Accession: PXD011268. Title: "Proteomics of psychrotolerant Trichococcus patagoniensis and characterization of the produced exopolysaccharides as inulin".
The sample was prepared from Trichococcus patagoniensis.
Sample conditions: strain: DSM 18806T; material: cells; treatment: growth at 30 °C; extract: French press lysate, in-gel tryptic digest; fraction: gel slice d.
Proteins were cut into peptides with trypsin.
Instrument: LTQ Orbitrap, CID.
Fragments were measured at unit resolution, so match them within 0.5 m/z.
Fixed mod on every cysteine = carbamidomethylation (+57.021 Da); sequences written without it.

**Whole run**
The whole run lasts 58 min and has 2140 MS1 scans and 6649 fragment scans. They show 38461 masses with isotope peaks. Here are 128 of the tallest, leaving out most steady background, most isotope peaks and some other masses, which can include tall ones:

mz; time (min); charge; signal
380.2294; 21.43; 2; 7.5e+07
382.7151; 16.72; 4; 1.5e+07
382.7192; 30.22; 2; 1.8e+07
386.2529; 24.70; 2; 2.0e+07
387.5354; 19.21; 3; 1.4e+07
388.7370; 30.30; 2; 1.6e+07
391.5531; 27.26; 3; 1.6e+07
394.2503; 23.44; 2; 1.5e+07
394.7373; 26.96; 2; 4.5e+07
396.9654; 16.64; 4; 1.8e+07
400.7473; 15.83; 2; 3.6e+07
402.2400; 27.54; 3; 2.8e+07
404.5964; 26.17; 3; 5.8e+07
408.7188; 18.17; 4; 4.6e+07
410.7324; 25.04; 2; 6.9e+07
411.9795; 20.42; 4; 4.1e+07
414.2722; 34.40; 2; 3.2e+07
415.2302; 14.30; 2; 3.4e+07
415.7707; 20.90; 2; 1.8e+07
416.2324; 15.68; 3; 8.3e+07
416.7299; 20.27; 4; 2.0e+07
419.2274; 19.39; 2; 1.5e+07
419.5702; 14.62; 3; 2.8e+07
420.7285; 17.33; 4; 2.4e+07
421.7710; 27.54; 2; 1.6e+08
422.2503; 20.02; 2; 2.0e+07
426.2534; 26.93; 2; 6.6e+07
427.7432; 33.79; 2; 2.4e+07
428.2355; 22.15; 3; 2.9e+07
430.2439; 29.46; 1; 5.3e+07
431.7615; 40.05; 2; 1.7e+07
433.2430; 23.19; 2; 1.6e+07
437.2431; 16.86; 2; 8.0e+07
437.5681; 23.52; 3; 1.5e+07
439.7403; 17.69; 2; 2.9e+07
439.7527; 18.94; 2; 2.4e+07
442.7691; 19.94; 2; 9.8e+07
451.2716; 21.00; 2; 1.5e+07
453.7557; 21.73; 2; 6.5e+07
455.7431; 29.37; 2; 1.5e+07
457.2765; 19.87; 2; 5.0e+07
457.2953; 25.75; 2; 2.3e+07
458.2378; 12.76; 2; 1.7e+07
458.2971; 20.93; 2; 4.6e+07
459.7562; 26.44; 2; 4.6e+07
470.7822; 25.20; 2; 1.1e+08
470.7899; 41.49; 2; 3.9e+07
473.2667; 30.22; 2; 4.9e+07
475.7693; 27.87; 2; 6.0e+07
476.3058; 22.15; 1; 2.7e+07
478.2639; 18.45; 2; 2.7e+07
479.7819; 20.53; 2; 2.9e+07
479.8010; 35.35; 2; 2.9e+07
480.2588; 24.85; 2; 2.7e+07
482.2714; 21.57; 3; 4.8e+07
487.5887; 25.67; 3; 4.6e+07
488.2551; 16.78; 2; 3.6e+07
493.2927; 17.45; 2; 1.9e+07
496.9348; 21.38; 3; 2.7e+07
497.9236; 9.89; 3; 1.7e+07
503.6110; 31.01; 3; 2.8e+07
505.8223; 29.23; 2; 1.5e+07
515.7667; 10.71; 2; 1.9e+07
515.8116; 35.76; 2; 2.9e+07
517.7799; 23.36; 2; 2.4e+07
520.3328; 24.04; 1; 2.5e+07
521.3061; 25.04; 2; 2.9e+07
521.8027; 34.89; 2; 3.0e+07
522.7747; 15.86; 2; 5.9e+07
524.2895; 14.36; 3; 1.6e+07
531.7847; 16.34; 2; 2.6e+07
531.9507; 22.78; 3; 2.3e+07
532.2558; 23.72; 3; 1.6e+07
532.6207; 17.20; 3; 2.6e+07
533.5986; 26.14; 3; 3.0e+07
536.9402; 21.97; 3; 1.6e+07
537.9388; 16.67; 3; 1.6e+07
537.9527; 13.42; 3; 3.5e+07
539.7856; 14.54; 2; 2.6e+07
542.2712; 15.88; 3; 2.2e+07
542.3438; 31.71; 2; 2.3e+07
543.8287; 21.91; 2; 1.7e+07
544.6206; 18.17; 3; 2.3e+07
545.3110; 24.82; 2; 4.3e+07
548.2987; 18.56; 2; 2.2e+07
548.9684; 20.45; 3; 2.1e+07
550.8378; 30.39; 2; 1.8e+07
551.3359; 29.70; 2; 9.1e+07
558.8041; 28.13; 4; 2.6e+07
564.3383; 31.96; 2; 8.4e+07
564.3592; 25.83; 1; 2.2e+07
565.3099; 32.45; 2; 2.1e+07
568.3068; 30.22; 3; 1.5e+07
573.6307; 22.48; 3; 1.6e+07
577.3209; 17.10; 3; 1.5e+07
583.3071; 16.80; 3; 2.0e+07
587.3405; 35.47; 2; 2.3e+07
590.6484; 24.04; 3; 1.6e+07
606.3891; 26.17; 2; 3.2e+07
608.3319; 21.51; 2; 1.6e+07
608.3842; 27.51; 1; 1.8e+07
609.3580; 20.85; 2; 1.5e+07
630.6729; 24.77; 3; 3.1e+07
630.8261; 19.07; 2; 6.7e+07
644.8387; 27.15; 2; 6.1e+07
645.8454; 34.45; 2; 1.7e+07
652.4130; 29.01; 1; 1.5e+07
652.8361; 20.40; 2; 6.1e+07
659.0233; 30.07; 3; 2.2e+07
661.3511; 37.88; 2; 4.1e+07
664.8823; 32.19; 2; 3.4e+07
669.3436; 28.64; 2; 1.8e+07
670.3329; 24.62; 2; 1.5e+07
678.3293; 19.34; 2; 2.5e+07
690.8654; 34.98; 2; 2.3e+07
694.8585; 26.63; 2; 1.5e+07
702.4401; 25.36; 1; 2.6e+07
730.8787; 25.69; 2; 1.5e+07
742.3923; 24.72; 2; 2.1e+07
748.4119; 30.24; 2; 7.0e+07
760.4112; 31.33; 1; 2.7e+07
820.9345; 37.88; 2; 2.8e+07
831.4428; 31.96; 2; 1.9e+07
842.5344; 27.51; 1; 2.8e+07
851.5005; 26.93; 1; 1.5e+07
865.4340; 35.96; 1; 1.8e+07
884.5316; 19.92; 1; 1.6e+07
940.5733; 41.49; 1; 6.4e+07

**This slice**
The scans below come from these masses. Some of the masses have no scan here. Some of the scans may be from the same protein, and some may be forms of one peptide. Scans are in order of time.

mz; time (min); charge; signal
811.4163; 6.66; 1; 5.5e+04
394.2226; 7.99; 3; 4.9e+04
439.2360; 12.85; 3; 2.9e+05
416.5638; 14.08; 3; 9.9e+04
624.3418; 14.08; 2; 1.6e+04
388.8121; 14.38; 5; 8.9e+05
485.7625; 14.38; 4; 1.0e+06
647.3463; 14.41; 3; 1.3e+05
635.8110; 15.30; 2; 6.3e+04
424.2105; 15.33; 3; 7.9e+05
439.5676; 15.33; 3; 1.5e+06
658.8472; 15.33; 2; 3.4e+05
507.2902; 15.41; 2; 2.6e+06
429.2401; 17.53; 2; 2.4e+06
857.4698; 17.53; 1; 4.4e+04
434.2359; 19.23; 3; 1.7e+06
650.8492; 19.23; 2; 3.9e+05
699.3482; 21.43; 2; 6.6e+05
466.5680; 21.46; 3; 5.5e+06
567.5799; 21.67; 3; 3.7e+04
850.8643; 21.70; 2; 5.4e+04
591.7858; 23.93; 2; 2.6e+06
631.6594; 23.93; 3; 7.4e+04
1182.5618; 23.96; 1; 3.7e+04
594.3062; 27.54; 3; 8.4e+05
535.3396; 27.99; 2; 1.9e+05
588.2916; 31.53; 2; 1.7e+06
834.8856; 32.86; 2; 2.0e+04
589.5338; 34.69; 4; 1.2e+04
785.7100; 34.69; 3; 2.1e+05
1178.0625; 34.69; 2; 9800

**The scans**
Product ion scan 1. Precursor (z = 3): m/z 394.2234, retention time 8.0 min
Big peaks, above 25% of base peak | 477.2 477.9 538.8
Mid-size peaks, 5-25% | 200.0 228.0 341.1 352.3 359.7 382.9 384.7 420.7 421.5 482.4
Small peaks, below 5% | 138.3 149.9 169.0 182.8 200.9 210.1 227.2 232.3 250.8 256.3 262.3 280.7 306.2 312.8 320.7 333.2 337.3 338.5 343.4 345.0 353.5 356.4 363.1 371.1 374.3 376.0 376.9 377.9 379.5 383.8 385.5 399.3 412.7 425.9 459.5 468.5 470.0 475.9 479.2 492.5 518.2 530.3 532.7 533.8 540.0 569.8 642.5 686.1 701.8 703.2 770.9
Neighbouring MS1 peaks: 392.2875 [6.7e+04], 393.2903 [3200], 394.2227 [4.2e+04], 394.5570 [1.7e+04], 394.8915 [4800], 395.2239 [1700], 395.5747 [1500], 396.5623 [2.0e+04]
ID: NLIHQNKASR
P(correct): 0.99
From: Small ribosomal subunit protein bS20 (rpsT, A0A2T5IRE7)
Peak assignments: [(200.0, "a2"), (228.0, "b2"), (341.1, "b3"), (352.3, "y6 2+"), (420.7, "y7 2+"), (477.2, "y8 2+"), (533.8, "y9 2+"), (703.2, "y6")]

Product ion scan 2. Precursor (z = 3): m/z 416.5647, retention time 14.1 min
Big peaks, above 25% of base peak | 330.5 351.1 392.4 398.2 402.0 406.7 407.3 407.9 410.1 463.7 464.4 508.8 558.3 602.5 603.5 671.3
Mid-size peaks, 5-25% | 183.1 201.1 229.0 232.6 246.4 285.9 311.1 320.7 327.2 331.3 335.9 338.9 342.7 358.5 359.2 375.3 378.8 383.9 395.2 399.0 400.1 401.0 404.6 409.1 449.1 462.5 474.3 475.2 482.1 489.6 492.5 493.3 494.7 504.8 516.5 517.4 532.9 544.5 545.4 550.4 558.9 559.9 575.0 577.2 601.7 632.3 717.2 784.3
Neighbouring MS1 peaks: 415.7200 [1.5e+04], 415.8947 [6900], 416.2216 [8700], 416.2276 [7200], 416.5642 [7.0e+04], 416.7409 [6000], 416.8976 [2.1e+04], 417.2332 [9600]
ID: ASAKGANAIIGM[Oxidation]K
P(correct): 0.90
From: UPF0145 protein C8U37_1214 (C8U37_1214, A0A2T5ICS8)
Peak assignments: [(351.1, "y3"), (392.4, "b9 2+"), (464.4, "y4"), (545.4, "y11 2+"), (577.2, "y5"), (671.3, "b8"), (784.3, "b9")]

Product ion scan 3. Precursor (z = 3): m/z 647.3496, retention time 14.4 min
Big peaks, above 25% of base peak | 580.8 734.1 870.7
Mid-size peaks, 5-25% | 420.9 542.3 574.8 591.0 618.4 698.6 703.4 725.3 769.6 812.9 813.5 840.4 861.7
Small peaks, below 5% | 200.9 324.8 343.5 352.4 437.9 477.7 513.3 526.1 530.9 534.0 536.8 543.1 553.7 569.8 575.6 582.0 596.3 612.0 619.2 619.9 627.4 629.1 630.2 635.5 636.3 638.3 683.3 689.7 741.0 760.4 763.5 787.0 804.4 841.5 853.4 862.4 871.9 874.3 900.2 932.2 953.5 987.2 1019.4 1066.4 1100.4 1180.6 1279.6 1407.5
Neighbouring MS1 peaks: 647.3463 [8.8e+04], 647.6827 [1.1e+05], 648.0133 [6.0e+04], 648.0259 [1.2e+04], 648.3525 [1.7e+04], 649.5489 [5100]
Relative to scan 1, the neutral mass is about 759.38 Da heavier. Recurring here: that scan's y6 and y7 2+. Shifted by that mass: that scan's b2 to 987.2 (b10 here), b3 to 1100.4 (b11 here).
ID: SIDSAASKNLIHQNKASR
P(correct): 0.99
From: Small ribosomal subunit protein bS20 (rpsT, A0A2T5IRE7)
Peak assignments: [(420.9, "y7 2+"), (580.8, "y16 3+"), (591.0, "y10 2+"), (618.4, "y17 3+"), (683.3, "b13 2+"), (698.6, "y12 2+"), (703.4, "y6"), (734.1, "y13 2+"), (769.6, "y14 2+"), (812.9, "y15 2+"), (840.4, "y7"), (841.5, "y7 13C"), (861.7, "y16-H2O 2+"), (870.7, "y16 2+"), (874.3, "b9"), (987.2, "b10"), (1100.4, "b11"), (1180.6, "y10")]

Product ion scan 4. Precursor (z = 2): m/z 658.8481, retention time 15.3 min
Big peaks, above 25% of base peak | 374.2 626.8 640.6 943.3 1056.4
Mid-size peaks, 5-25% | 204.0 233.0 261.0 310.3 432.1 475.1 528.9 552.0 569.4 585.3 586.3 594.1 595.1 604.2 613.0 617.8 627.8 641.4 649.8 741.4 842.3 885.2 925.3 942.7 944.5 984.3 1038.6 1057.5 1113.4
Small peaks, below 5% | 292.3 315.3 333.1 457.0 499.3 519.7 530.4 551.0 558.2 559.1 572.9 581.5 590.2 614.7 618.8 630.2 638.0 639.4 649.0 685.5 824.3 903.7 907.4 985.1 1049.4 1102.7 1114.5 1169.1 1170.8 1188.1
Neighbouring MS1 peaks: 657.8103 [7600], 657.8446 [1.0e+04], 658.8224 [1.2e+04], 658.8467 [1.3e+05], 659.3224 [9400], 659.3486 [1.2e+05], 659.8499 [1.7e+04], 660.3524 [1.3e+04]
ID: M[Oxidation]IITTTAHVEGK
P(correct): 0.99
From: UPF0145 protein C8U37_1214 (C8U37_1214, A0A2T5ICS8)
Peak assignments: [(204.0, "y2"), (233.0, "a2"), (261.0, "b2"), (333.1, "y3"), (374.2, "b3"), (432.1, "y4"), (457.0, "b4-H2O"), (475.1, "b4"), (528.9, "y10 2+"), (558.2, "b5-H2O"), (569.4, "y5"), (585.3, "y11 2+"), (640.6, "y6"), (649.8, "prec-H2O 2+"), (741.4, "y7"), (824.3, "y8-H2O"), (842.3, "y8"), (885.2, "b8"), (925.3, "y9-H2O"), (943.3, "y9"), (944.5, "y9 13C"), (984.3, "b9"), (1056.4, "y10"), (1057.5, "y10 13C"), (1113.4, "b10"), (1114.5, "b10 13C")]

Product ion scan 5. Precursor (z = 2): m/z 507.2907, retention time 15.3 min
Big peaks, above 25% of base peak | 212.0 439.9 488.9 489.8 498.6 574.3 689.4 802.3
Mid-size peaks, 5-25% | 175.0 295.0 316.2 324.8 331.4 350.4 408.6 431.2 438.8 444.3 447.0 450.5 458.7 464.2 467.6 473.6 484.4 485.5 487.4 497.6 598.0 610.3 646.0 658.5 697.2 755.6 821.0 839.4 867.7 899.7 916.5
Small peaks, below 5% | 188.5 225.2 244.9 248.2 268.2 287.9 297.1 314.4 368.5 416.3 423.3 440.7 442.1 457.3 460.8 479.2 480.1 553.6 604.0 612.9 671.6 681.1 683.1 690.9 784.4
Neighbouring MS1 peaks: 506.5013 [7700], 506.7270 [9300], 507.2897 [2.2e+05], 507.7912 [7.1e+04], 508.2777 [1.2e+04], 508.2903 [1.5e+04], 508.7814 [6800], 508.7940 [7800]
ID: PNIDSAIKR
P(correct): 0.99
From: Small ribosomal subunit protein bS20 (rpsT, A0A2T5IRE7)
Peak assignments: [(175.0, "y1"), (212.0, "b2"), (297.1, "a3"), (416.3, "y3"), (439.9, "b4"), (458.7, "y8 2+"), (487.4, "y4"), (498.6, "prec-H2O 2+"), (574.3, "y5"), (598.0, "b6"), (689.4, "y6"), (784.4, "y7-H2O"), (802.3, "y7"), (839.4, "b8"), (916.5, "y8")]

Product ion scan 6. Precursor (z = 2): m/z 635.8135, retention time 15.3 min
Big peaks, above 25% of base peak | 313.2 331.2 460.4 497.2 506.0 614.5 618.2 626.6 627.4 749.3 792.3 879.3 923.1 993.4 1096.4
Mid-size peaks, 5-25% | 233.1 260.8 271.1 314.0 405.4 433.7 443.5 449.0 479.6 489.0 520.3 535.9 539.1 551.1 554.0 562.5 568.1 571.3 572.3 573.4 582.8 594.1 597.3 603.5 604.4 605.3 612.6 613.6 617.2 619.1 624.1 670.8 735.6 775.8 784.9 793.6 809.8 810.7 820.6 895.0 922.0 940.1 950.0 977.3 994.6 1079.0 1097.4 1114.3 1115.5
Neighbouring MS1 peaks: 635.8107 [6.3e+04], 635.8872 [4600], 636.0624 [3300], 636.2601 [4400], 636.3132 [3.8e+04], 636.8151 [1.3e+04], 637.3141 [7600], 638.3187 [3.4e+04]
ID: FINSGYEERR
P(correct): 0.99
From: Acyl-CoA hydrolase (C8U37_1295, A0A2T5I952)
Peak assignments: [(233.1, "a2"), (313.2, "y2-H2O"), (331.2, "y2"), (405.4, "y6 2+"), (449.0, "y7 2+"), (460.4, "y3"), (571.3, "y4-H2O"), (626.6, "prec-H2O 2+"), (1096.4, "b9"), (1097.4, "b9 13C")]

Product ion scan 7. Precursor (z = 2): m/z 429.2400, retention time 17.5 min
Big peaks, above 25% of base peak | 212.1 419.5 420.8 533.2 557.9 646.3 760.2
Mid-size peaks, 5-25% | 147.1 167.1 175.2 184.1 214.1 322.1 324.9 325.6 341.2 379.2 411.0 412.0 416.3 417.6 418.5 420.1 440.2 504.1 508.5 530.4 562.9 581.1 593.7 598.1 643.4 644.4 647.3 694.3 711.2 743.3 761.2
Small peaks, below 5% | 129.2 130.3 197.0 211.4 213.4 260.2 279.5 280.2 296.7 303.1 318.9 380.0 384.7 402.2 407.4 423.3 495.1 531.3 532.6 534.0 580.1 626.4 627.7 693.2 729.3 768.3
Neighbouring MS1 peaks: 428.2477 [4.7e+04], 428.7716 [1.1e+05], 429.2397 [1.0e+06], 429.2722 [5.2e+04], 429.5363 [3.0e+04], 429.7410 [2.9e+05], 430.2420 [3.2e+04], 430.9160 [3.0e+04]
Against scan 5, the neutral mass is about 156.10 Da lighter. Recurring here: scan 5's b2, b4 and b6. Moved by the same mass: scan 5's y3 to 260.2 (y2 here), y6 to 533.2 (y5 here), y7 to 646.3 (y6 here), y8 to 760.2 (y7 here).
ID: PNIDSAIK
P(correct): 0.99
From: Small ribosomal subunit protein bS20 (rpsT, A0A2T5IRE7)
Peak assignments: [(147.1, "y1"), (184.1, "a2"), (212.1, "b2"), (260.2, "y2"), (324.9, "b3"), (420.1, "prec-H2O 2+"), (440.2, "b4"), (533.2, "y5"), (580.1, "b6-H2O"), (598.1, "b6"), (646.3, "y6"), (647.3, "y6 13C"), (693.2, "b7-H2O"), (694.3, "b7-NH3"), (711.2, "b7"), (743.3, "y7-NH3"), (760.2, "y7"), (761.2, "y7 13C")]

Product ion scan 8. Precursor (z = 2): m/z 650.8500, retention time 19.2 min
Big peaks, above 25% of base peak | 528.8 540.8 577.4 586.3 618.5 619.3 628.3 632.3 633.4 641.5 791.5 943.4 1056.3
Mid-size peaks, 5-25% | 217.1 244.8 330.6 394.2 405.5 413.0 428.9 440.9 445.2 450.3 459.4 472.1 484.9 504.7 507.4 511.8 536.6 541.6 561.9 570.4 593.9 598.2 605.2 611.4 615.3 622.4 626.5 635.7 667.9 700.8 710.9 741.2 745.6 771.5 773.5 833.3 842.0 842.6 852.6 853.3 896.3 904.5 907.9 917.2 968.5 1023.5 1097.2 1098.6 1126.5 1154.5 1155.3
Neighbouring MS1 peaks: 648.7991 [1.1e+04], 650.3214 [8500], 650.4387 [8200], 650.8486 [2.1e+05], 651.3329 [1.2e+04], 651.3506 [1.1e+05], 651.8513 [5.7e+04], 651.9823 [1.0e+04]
Compared with scan 4, the neutral mass is about 16.00 Da lighter. The peaks in common include scan 4's y7, y9, y10 and y10 2+. Shifted by that mass: scan 4's b2 to 244.8, b4 to 459.4, b9 to 968.5.
ID: MIITTTAHVEGK
P(correct): 0.98
From: UPF0145 protein C8U37_1214 (C8U37_1214, A0A2T5ICS8)
Peak assignments: [(217.1, "a2"), (244.8, "b2"), (459.4, "b4"), (472.1, "y9 2+"), (528.8, "y10 2+"), (741.2, "y7"), (943.4, "y9"), (968.5, "b9"), (1056.3, "y10"), (1154.5, "b11"), (1155.3, "b11 13C")]

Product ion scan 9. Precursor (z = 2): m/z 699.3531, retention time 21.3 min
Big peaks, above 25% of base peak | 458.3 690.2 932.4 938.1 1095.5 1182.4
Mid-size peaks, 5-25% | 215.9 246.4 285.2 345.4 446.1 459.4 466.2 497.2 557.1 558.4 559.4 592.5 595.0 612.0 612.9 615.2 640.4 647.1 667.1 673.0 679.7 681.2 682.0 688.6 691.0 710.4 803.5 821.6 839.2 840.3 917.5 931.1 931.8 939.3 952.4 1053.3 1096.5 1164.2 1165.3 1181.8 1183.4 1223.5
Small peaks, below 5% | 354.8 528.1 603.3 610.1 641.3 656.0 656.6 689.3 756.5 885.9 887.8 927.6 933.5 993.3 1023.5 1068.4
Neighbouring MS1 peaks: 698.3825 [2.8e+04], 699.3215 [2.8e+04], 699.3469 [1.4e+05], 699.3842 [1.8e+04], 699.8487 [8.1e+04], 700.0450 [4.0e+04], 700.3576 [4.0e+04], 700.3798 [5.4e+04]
ID: SKSYEDELTVAR
P(correct): 0.99
From: UPF0145 protein C8U37_1214 (C8U37_1214, A0A2T5ICS8)
Peak assignments: [(285.2, "b3-H2O"), (345.4, "y3"), (446.1, "y4"), (466.2, "b4"), (559.4, "y5"), (595.0, "b5"), (656.0, "y11 2+"), (688.6, "y6"), (690.2, "prec-H2O 2+"), (710.4, "b6"), (803.5, "y7"), (839.2, "b7"), (932.4, "y8"), (933.5, "y8 13C"), (952.4, "b8"), (1053.3, "b9"), (1095.5, "y9"), (1096.5, "y9 13C"), (1182.4, "y10"), (1183.4, "y10 13C"), (1223.5, "b11")]

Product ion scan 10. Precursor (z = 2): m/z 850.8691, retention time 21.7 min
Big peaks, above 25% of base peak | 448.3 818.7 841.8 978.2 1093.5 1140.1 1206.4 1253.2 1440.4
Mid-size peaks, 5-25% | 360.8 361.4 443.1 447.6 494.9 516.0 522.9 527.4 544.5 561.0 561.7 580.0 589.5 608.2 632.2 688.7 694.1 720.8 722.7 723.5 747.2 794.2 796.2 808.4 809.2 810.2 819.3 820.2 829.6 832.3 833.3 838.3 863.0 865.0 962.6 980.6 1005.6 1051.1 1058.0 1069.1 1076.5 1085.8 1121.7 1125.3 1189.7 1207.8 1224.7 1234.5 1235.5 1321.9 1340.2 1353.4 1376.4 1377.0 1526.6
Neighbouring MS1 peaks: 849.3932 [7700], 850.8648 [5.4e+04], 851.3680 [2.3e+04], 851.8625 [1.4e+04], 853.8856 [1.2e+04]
ID: LM[Oxidation]SM[Oxidation]IDDCAAISGER
P(correct): 0.99
From: Acyl-CoA hydrolase (C8U37_1295, A0A2T5I952)
Peak assignments: [(360.8, "y3"), (448.3, "y4"), (494.9, "b4"), (561.0, "y5"), (580.0, "a5"), (608.2, "b5"), (632.2, "y6"), (720.8, "y13 2+"), (794.2, "y14 2+"), (838.3, "b7"), (841.8, "prec-H2O 2+"), (863.0, "y8"), (978.2, "y9"), (1051.1, "b9-H2O"), (1069.1, "b9"), (1093.5, "y10"), (1140.1, "b10"), (1206.4, "y11"), (1253.2, "b11"), (1353.4, "y12"), (1440.4, "y13"), (1526.6, "b14")]

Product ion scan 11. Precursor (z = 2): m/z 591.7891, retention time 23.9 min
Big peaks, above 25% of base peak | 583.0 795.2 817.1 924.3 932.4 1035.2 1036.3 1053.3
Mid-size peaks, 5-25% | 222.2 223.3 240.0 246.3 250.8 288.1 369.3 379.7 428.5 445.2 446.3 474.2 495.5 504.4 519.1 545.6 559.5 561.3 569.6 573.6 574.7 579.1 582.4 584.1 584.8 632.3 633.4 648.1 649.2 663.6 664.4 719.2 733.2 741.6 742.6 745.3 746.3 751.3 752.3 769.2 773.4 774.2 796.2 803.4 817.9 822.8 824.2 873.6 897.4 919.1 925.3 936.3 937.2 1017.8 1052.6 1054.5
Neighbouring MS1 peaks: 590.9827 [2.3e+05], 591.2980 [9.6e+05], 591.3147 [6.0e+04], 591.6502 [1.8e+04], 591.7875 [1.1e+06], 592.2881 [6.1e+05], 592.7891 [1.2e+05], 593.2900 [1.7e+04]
Compared with scan 9, the neutral mass is about 215.13 Da lighter. Recurring here: scan 9's y4, y5, y7 and y8.
ID: SYEDELTVAR
P(correct): 0.95
From: UPF0145 protein C8U37_1214 (C8U37_1214, A0A2T5ICS8)
Peak assignments: [(223.3, "a2"), (246.3, "y2"), (446.3, "y4"), (559.5, "y5"), (583.0, "prec-H2O 2+"), (719.2, "b6-H2O"), (803.4, "y7"), (932.4, "y8")]

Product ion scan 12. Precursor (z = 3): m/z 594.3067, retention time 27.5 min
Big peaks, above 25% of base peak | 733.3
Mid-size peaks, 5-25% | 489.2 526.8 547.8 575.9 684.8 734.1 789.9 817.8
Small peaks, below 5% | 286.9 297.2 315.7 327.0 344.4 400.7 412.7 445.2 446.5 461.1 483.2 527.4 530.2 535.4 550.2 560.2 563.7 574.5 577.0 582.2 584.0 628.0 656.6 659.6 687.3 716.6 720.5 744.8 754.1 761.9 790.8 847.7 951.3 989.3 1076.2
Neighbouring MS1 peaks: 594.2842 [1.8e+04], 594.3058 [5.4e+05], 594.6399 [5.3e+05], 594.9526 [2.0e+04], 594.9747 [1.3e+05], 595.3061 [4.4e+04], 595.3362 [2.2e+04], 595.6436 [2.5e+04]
ID: SDLPGGSHETLIEGIQK
P(correct): 0.99
From: Glyoxylase-like metal-dependent hydrolase (Beta-lactamase superfamily II) (C8U37_11750, A0A2T5IF67)
Peak assignments: [(400.7, "y7 2+"), (489.2, "y14 3+"), (526.8, "y15 3+ or b6"), (547.8, "b11 2+"), (628.0, "y11 2+"), (684.8, "y13 2+"), (687.3, "y6"), (733.3, "y14 2+"), (754.1, "b15 2+"), (789.9, "y15 2+"), (817.8, "b16 2+")]

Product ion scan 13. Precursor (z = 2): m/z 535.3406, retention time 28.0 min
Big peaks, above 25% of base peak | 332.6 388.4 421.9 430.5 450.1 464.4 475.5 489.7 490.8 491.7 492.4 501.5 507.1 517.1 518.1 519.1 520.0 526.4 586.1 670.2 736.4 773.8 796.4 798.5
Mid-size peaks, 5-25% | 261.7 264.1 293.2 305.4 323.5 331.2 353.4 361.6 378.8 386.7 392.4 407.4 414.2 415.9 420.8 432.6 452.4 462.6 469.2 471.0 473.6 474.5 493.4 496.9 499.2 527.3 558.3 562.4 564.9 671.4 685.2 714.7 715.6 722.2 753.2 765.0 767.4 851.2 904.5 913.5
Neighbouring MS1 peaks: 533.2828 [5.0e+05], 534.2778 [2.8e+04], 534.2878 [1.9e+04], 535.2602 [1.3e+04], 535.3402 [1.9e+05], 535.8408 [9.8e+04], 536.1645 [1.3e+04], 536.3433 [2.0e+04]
ID: no peptide assigned

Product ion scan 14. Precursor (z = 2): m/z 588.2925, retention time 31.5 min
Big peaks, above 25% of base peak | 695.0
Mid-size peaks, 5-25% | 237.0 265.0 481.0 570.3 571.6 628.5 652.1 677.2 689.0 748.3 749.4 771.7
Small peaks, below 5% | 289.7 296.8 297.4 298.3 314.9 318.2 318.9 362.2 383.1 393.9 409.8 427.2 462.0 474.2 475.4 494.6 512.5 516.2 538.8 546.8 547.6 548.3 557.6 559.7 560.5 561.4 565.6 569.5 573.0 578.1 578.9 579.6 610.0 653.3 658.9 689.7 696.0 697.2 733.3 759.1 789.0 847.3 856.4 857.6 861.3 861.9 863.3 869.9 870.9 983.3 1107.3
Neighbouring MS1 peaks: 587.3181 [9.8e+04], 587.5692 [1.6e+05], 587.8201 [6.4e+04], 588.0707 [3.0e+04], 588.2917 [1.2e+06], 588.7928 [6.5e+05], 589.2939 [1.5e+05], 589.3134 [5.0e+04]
ID: ENALAEMEIR
P(correct): 0.99
From: UPF0145 protein C8U37_1214 (C8U37_1214, A0A2T5ICS8)
Peak assignments: [(314.9, "b3"), (481.0, "b5-H2O"), (548.3, "y4"), (628.5, "b6"), (677.2, "y5"), (748.3, "y6"), (759.1, "b7"), (861.3, "y7"), (983.3, "b9-H2O")]

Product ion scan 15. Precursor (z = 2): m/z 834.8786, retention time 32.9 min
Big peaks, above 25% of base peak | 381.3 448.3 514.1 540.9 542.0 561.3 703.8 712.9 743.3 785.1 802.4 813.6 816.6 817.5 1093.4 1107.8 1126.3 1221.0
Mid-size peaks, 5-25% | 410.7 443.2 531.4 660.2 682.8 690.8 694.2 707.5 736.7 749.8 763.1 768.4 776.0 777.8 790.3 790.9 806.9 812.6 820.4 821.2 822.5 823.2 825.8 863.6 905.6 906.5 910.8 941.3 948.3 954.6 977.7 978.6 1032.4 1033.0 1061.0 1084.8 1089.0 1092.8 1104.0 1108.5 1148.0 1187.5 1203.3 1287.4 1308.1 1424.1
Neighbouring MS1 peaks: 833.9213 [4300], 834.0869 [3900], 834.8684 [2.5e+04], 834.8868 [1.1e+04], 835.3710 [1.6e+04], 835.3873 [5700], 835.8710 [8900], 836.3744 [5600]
Against scan 10, the neutral mass is about 31.98 Da lighter. The peaks in common include that scan's y4, y5 and y10. Moved by the same mass: that scan's b10 to 1108.5.
ID: LMSMIDDCAAISGER
P(correct): 0.99
From: Acyl-CoA hydrolase (C8U37_1295, A0A2T5I952)
Peak assignments: [(448.3, "y4"), (561.3, "y5"), (712.9, "y13 2+"), (825.8, "prec-H2O 2+"), (1093.4, "y10"), (1108.5, "b10")]

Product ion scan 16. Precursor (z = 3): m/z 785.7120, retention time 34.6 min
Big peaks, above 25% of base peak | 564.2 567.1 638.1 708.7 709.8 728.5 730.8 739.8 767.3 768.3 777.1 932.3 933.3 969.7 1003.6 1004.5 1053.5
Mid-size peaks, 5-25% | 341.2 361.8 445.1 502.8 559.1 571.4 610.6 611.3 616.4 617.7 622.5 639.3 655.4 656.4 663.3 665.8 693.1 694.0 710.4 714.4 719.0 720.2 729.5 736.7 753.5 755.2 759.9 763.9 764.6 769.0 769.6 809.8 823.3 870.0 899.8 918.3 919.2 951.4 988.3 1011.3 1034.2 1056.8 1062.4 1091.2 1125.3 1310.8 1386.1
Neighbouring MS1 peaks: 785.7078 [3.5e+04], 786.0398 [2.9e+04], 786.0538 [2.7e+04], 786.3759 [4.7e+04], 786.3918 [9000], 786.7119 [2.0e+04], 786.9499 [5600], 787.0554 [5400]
ID: SYEDELTVARENALAEM[Oxidation]EIR
P(correct): 0.99
From: UPF0145 protein C8U37_1214 (C8U37_1214, A0A2T5ICS8)
Peak assignments: [(564.2, "y4"), (709.8, "y12 2+"), (730.8, "b13-H2O 2+"), (739.8, "b13 2+"), (764.6, "y6"), (809.8, "y14 2+"), (969.7, "b17 2+"), (1053.5, "y18 2+"), (1062.4, "y9"), (1091.2, "b19 2+")]

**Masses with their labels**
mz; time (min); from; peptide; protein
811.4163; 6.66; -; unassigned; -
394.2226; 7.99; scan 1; NLIHQNKASR; rpsT
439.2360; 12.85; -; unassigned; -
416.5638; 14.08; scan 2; ASAKGANAIIGM[Oxidation]K; UPF0145 protein C8U37_1214 (A0A2T5ICS8)
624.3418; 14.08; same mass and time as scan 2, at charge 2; ASAKGANAIIGM[Oxidation]K; UPF0145 protein C8U37_1214 (A0A2T5ICS8)
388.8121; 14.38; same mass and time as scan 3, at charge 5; SIDSAASKNLIHQNKASR; rpsT
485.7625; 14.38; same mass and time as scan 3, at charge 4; SIDSAASKNLIHQNKASR; rpsT
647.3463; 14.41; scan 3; SIDSAASKNLIHQNKASR; rpsT
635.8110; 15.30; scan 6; FINSGYEERR; Acyl-CoA hydrolase (A0A2T5I952)
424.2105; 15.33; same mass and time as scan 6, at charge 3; FINSGYEERR; Acyl-CoA hydrolase (A0A2T5I952)
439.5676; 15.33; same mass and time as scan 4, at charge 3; M[Oxidation]IITTTAHVEGK; UPF0145 protein C8U37_1214 (A0A2T5ICS8)
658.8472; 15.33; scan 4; M[Oxidation]IITTTAHVEGK; UPF0145 protein C8U37_1214 (A0A2T5ICS8)
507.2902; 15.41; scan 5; PNIDSAIKR; rpsT
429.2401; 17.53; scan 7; PNIDSAIK; rpsT
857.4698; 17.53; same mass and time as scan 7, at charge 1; PNIDSAIK; rpsT
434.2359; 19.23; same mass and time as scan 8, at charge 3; MIITTTAHVEGK; UPF0145 protein C8U37_1214 (A0A2T5ICS8)
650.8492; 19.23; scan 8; MIITTTAHVEGK; UPF0145 protein C8U37_1214 (A0A2T5ICS8)
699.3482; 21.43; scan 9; SKSYEDELTVAR; UPF0145 protein C8U37_1214 (A0A2T5ICS8)
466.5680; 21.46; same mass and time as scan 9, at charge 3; SKSYEDELTVAR; UPF0145 protein C8U37_1214 (A0A2T5ICS8)
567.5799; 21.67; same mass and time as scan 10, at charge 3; LM[Oxidation]SM[Oxidation]IDDCAAISGER; Acyl-CoA hydrolase (A0A2T5I952)
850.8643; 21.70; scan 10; LM[Oxidation]SM[Oxidation]IDDCAAISGER; Acyl-CoA hydrolase (A0A2T5I952)
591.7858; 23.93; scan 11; SYEDELTVAR; UPF0145 protein C8U37_1214 (A0A2T5ICS8)
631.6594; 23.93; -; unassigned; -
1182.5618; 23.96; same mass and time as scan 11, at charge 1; SYEDELTVAR; UPF0145 protein C8U37_1214 (A0A2T5ICS8)
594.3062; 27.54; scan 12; SDLPGGSHETLIEGIQK; Glyoxylase-like metal-dependent hydrolase (Beta-lactamase superfamily II) (A0A2T5IF67)
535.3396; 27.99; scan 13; unassigned; -
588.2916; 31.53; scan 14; ENALAEMEIR; UPF0145 protein C8U37_1214 (A0A2T5ICS8)
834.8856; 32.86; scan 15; LMSMIDDCAAISGER; Acyl-CoA hydrolase (A0A2T5I952)
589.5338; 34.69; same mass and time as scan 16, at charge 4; SYEDELTVARENALAEM[Oxidation]EIR; UPF0145 protein C8U37_1214 (A0A2T5ICS8)
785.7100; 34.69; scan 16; SYEDELTVARENALAEM[Oxidation]EIR; UPF0145 protein C8U37_1214 (A0A2T5ICS8)
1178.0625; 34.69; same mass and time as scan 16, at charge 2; SYEDELTVARENALAEM[Oxidation]EIR; UPF0145 protein C8U37_1214 (A0A2T5ICS8)

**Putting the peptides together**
- Scans 1, 3, 5 and 7: 4 peptides of Small ribosomal subunit protein bS20 (rpsT, A0A2T5IRE7). These scans cover residues 2-10 and 56-73 of its 84 residues.
- Scans 2, 4, 8, 9, 11, 14 and 16: 6 peptides of UPF0145 protein C8U37_1214 (C8U37_1214, A0A2T5ICS8). These scans cover residues 1-12 and 47-81 of its 113 residues.
- Scans 6, 10 and 15: 2 peptides of Acyl-CoA hydrolase (C8U37_1295, A0A2T5I952). These scans cover residues 40-54 and 145-154 of its 179 residues.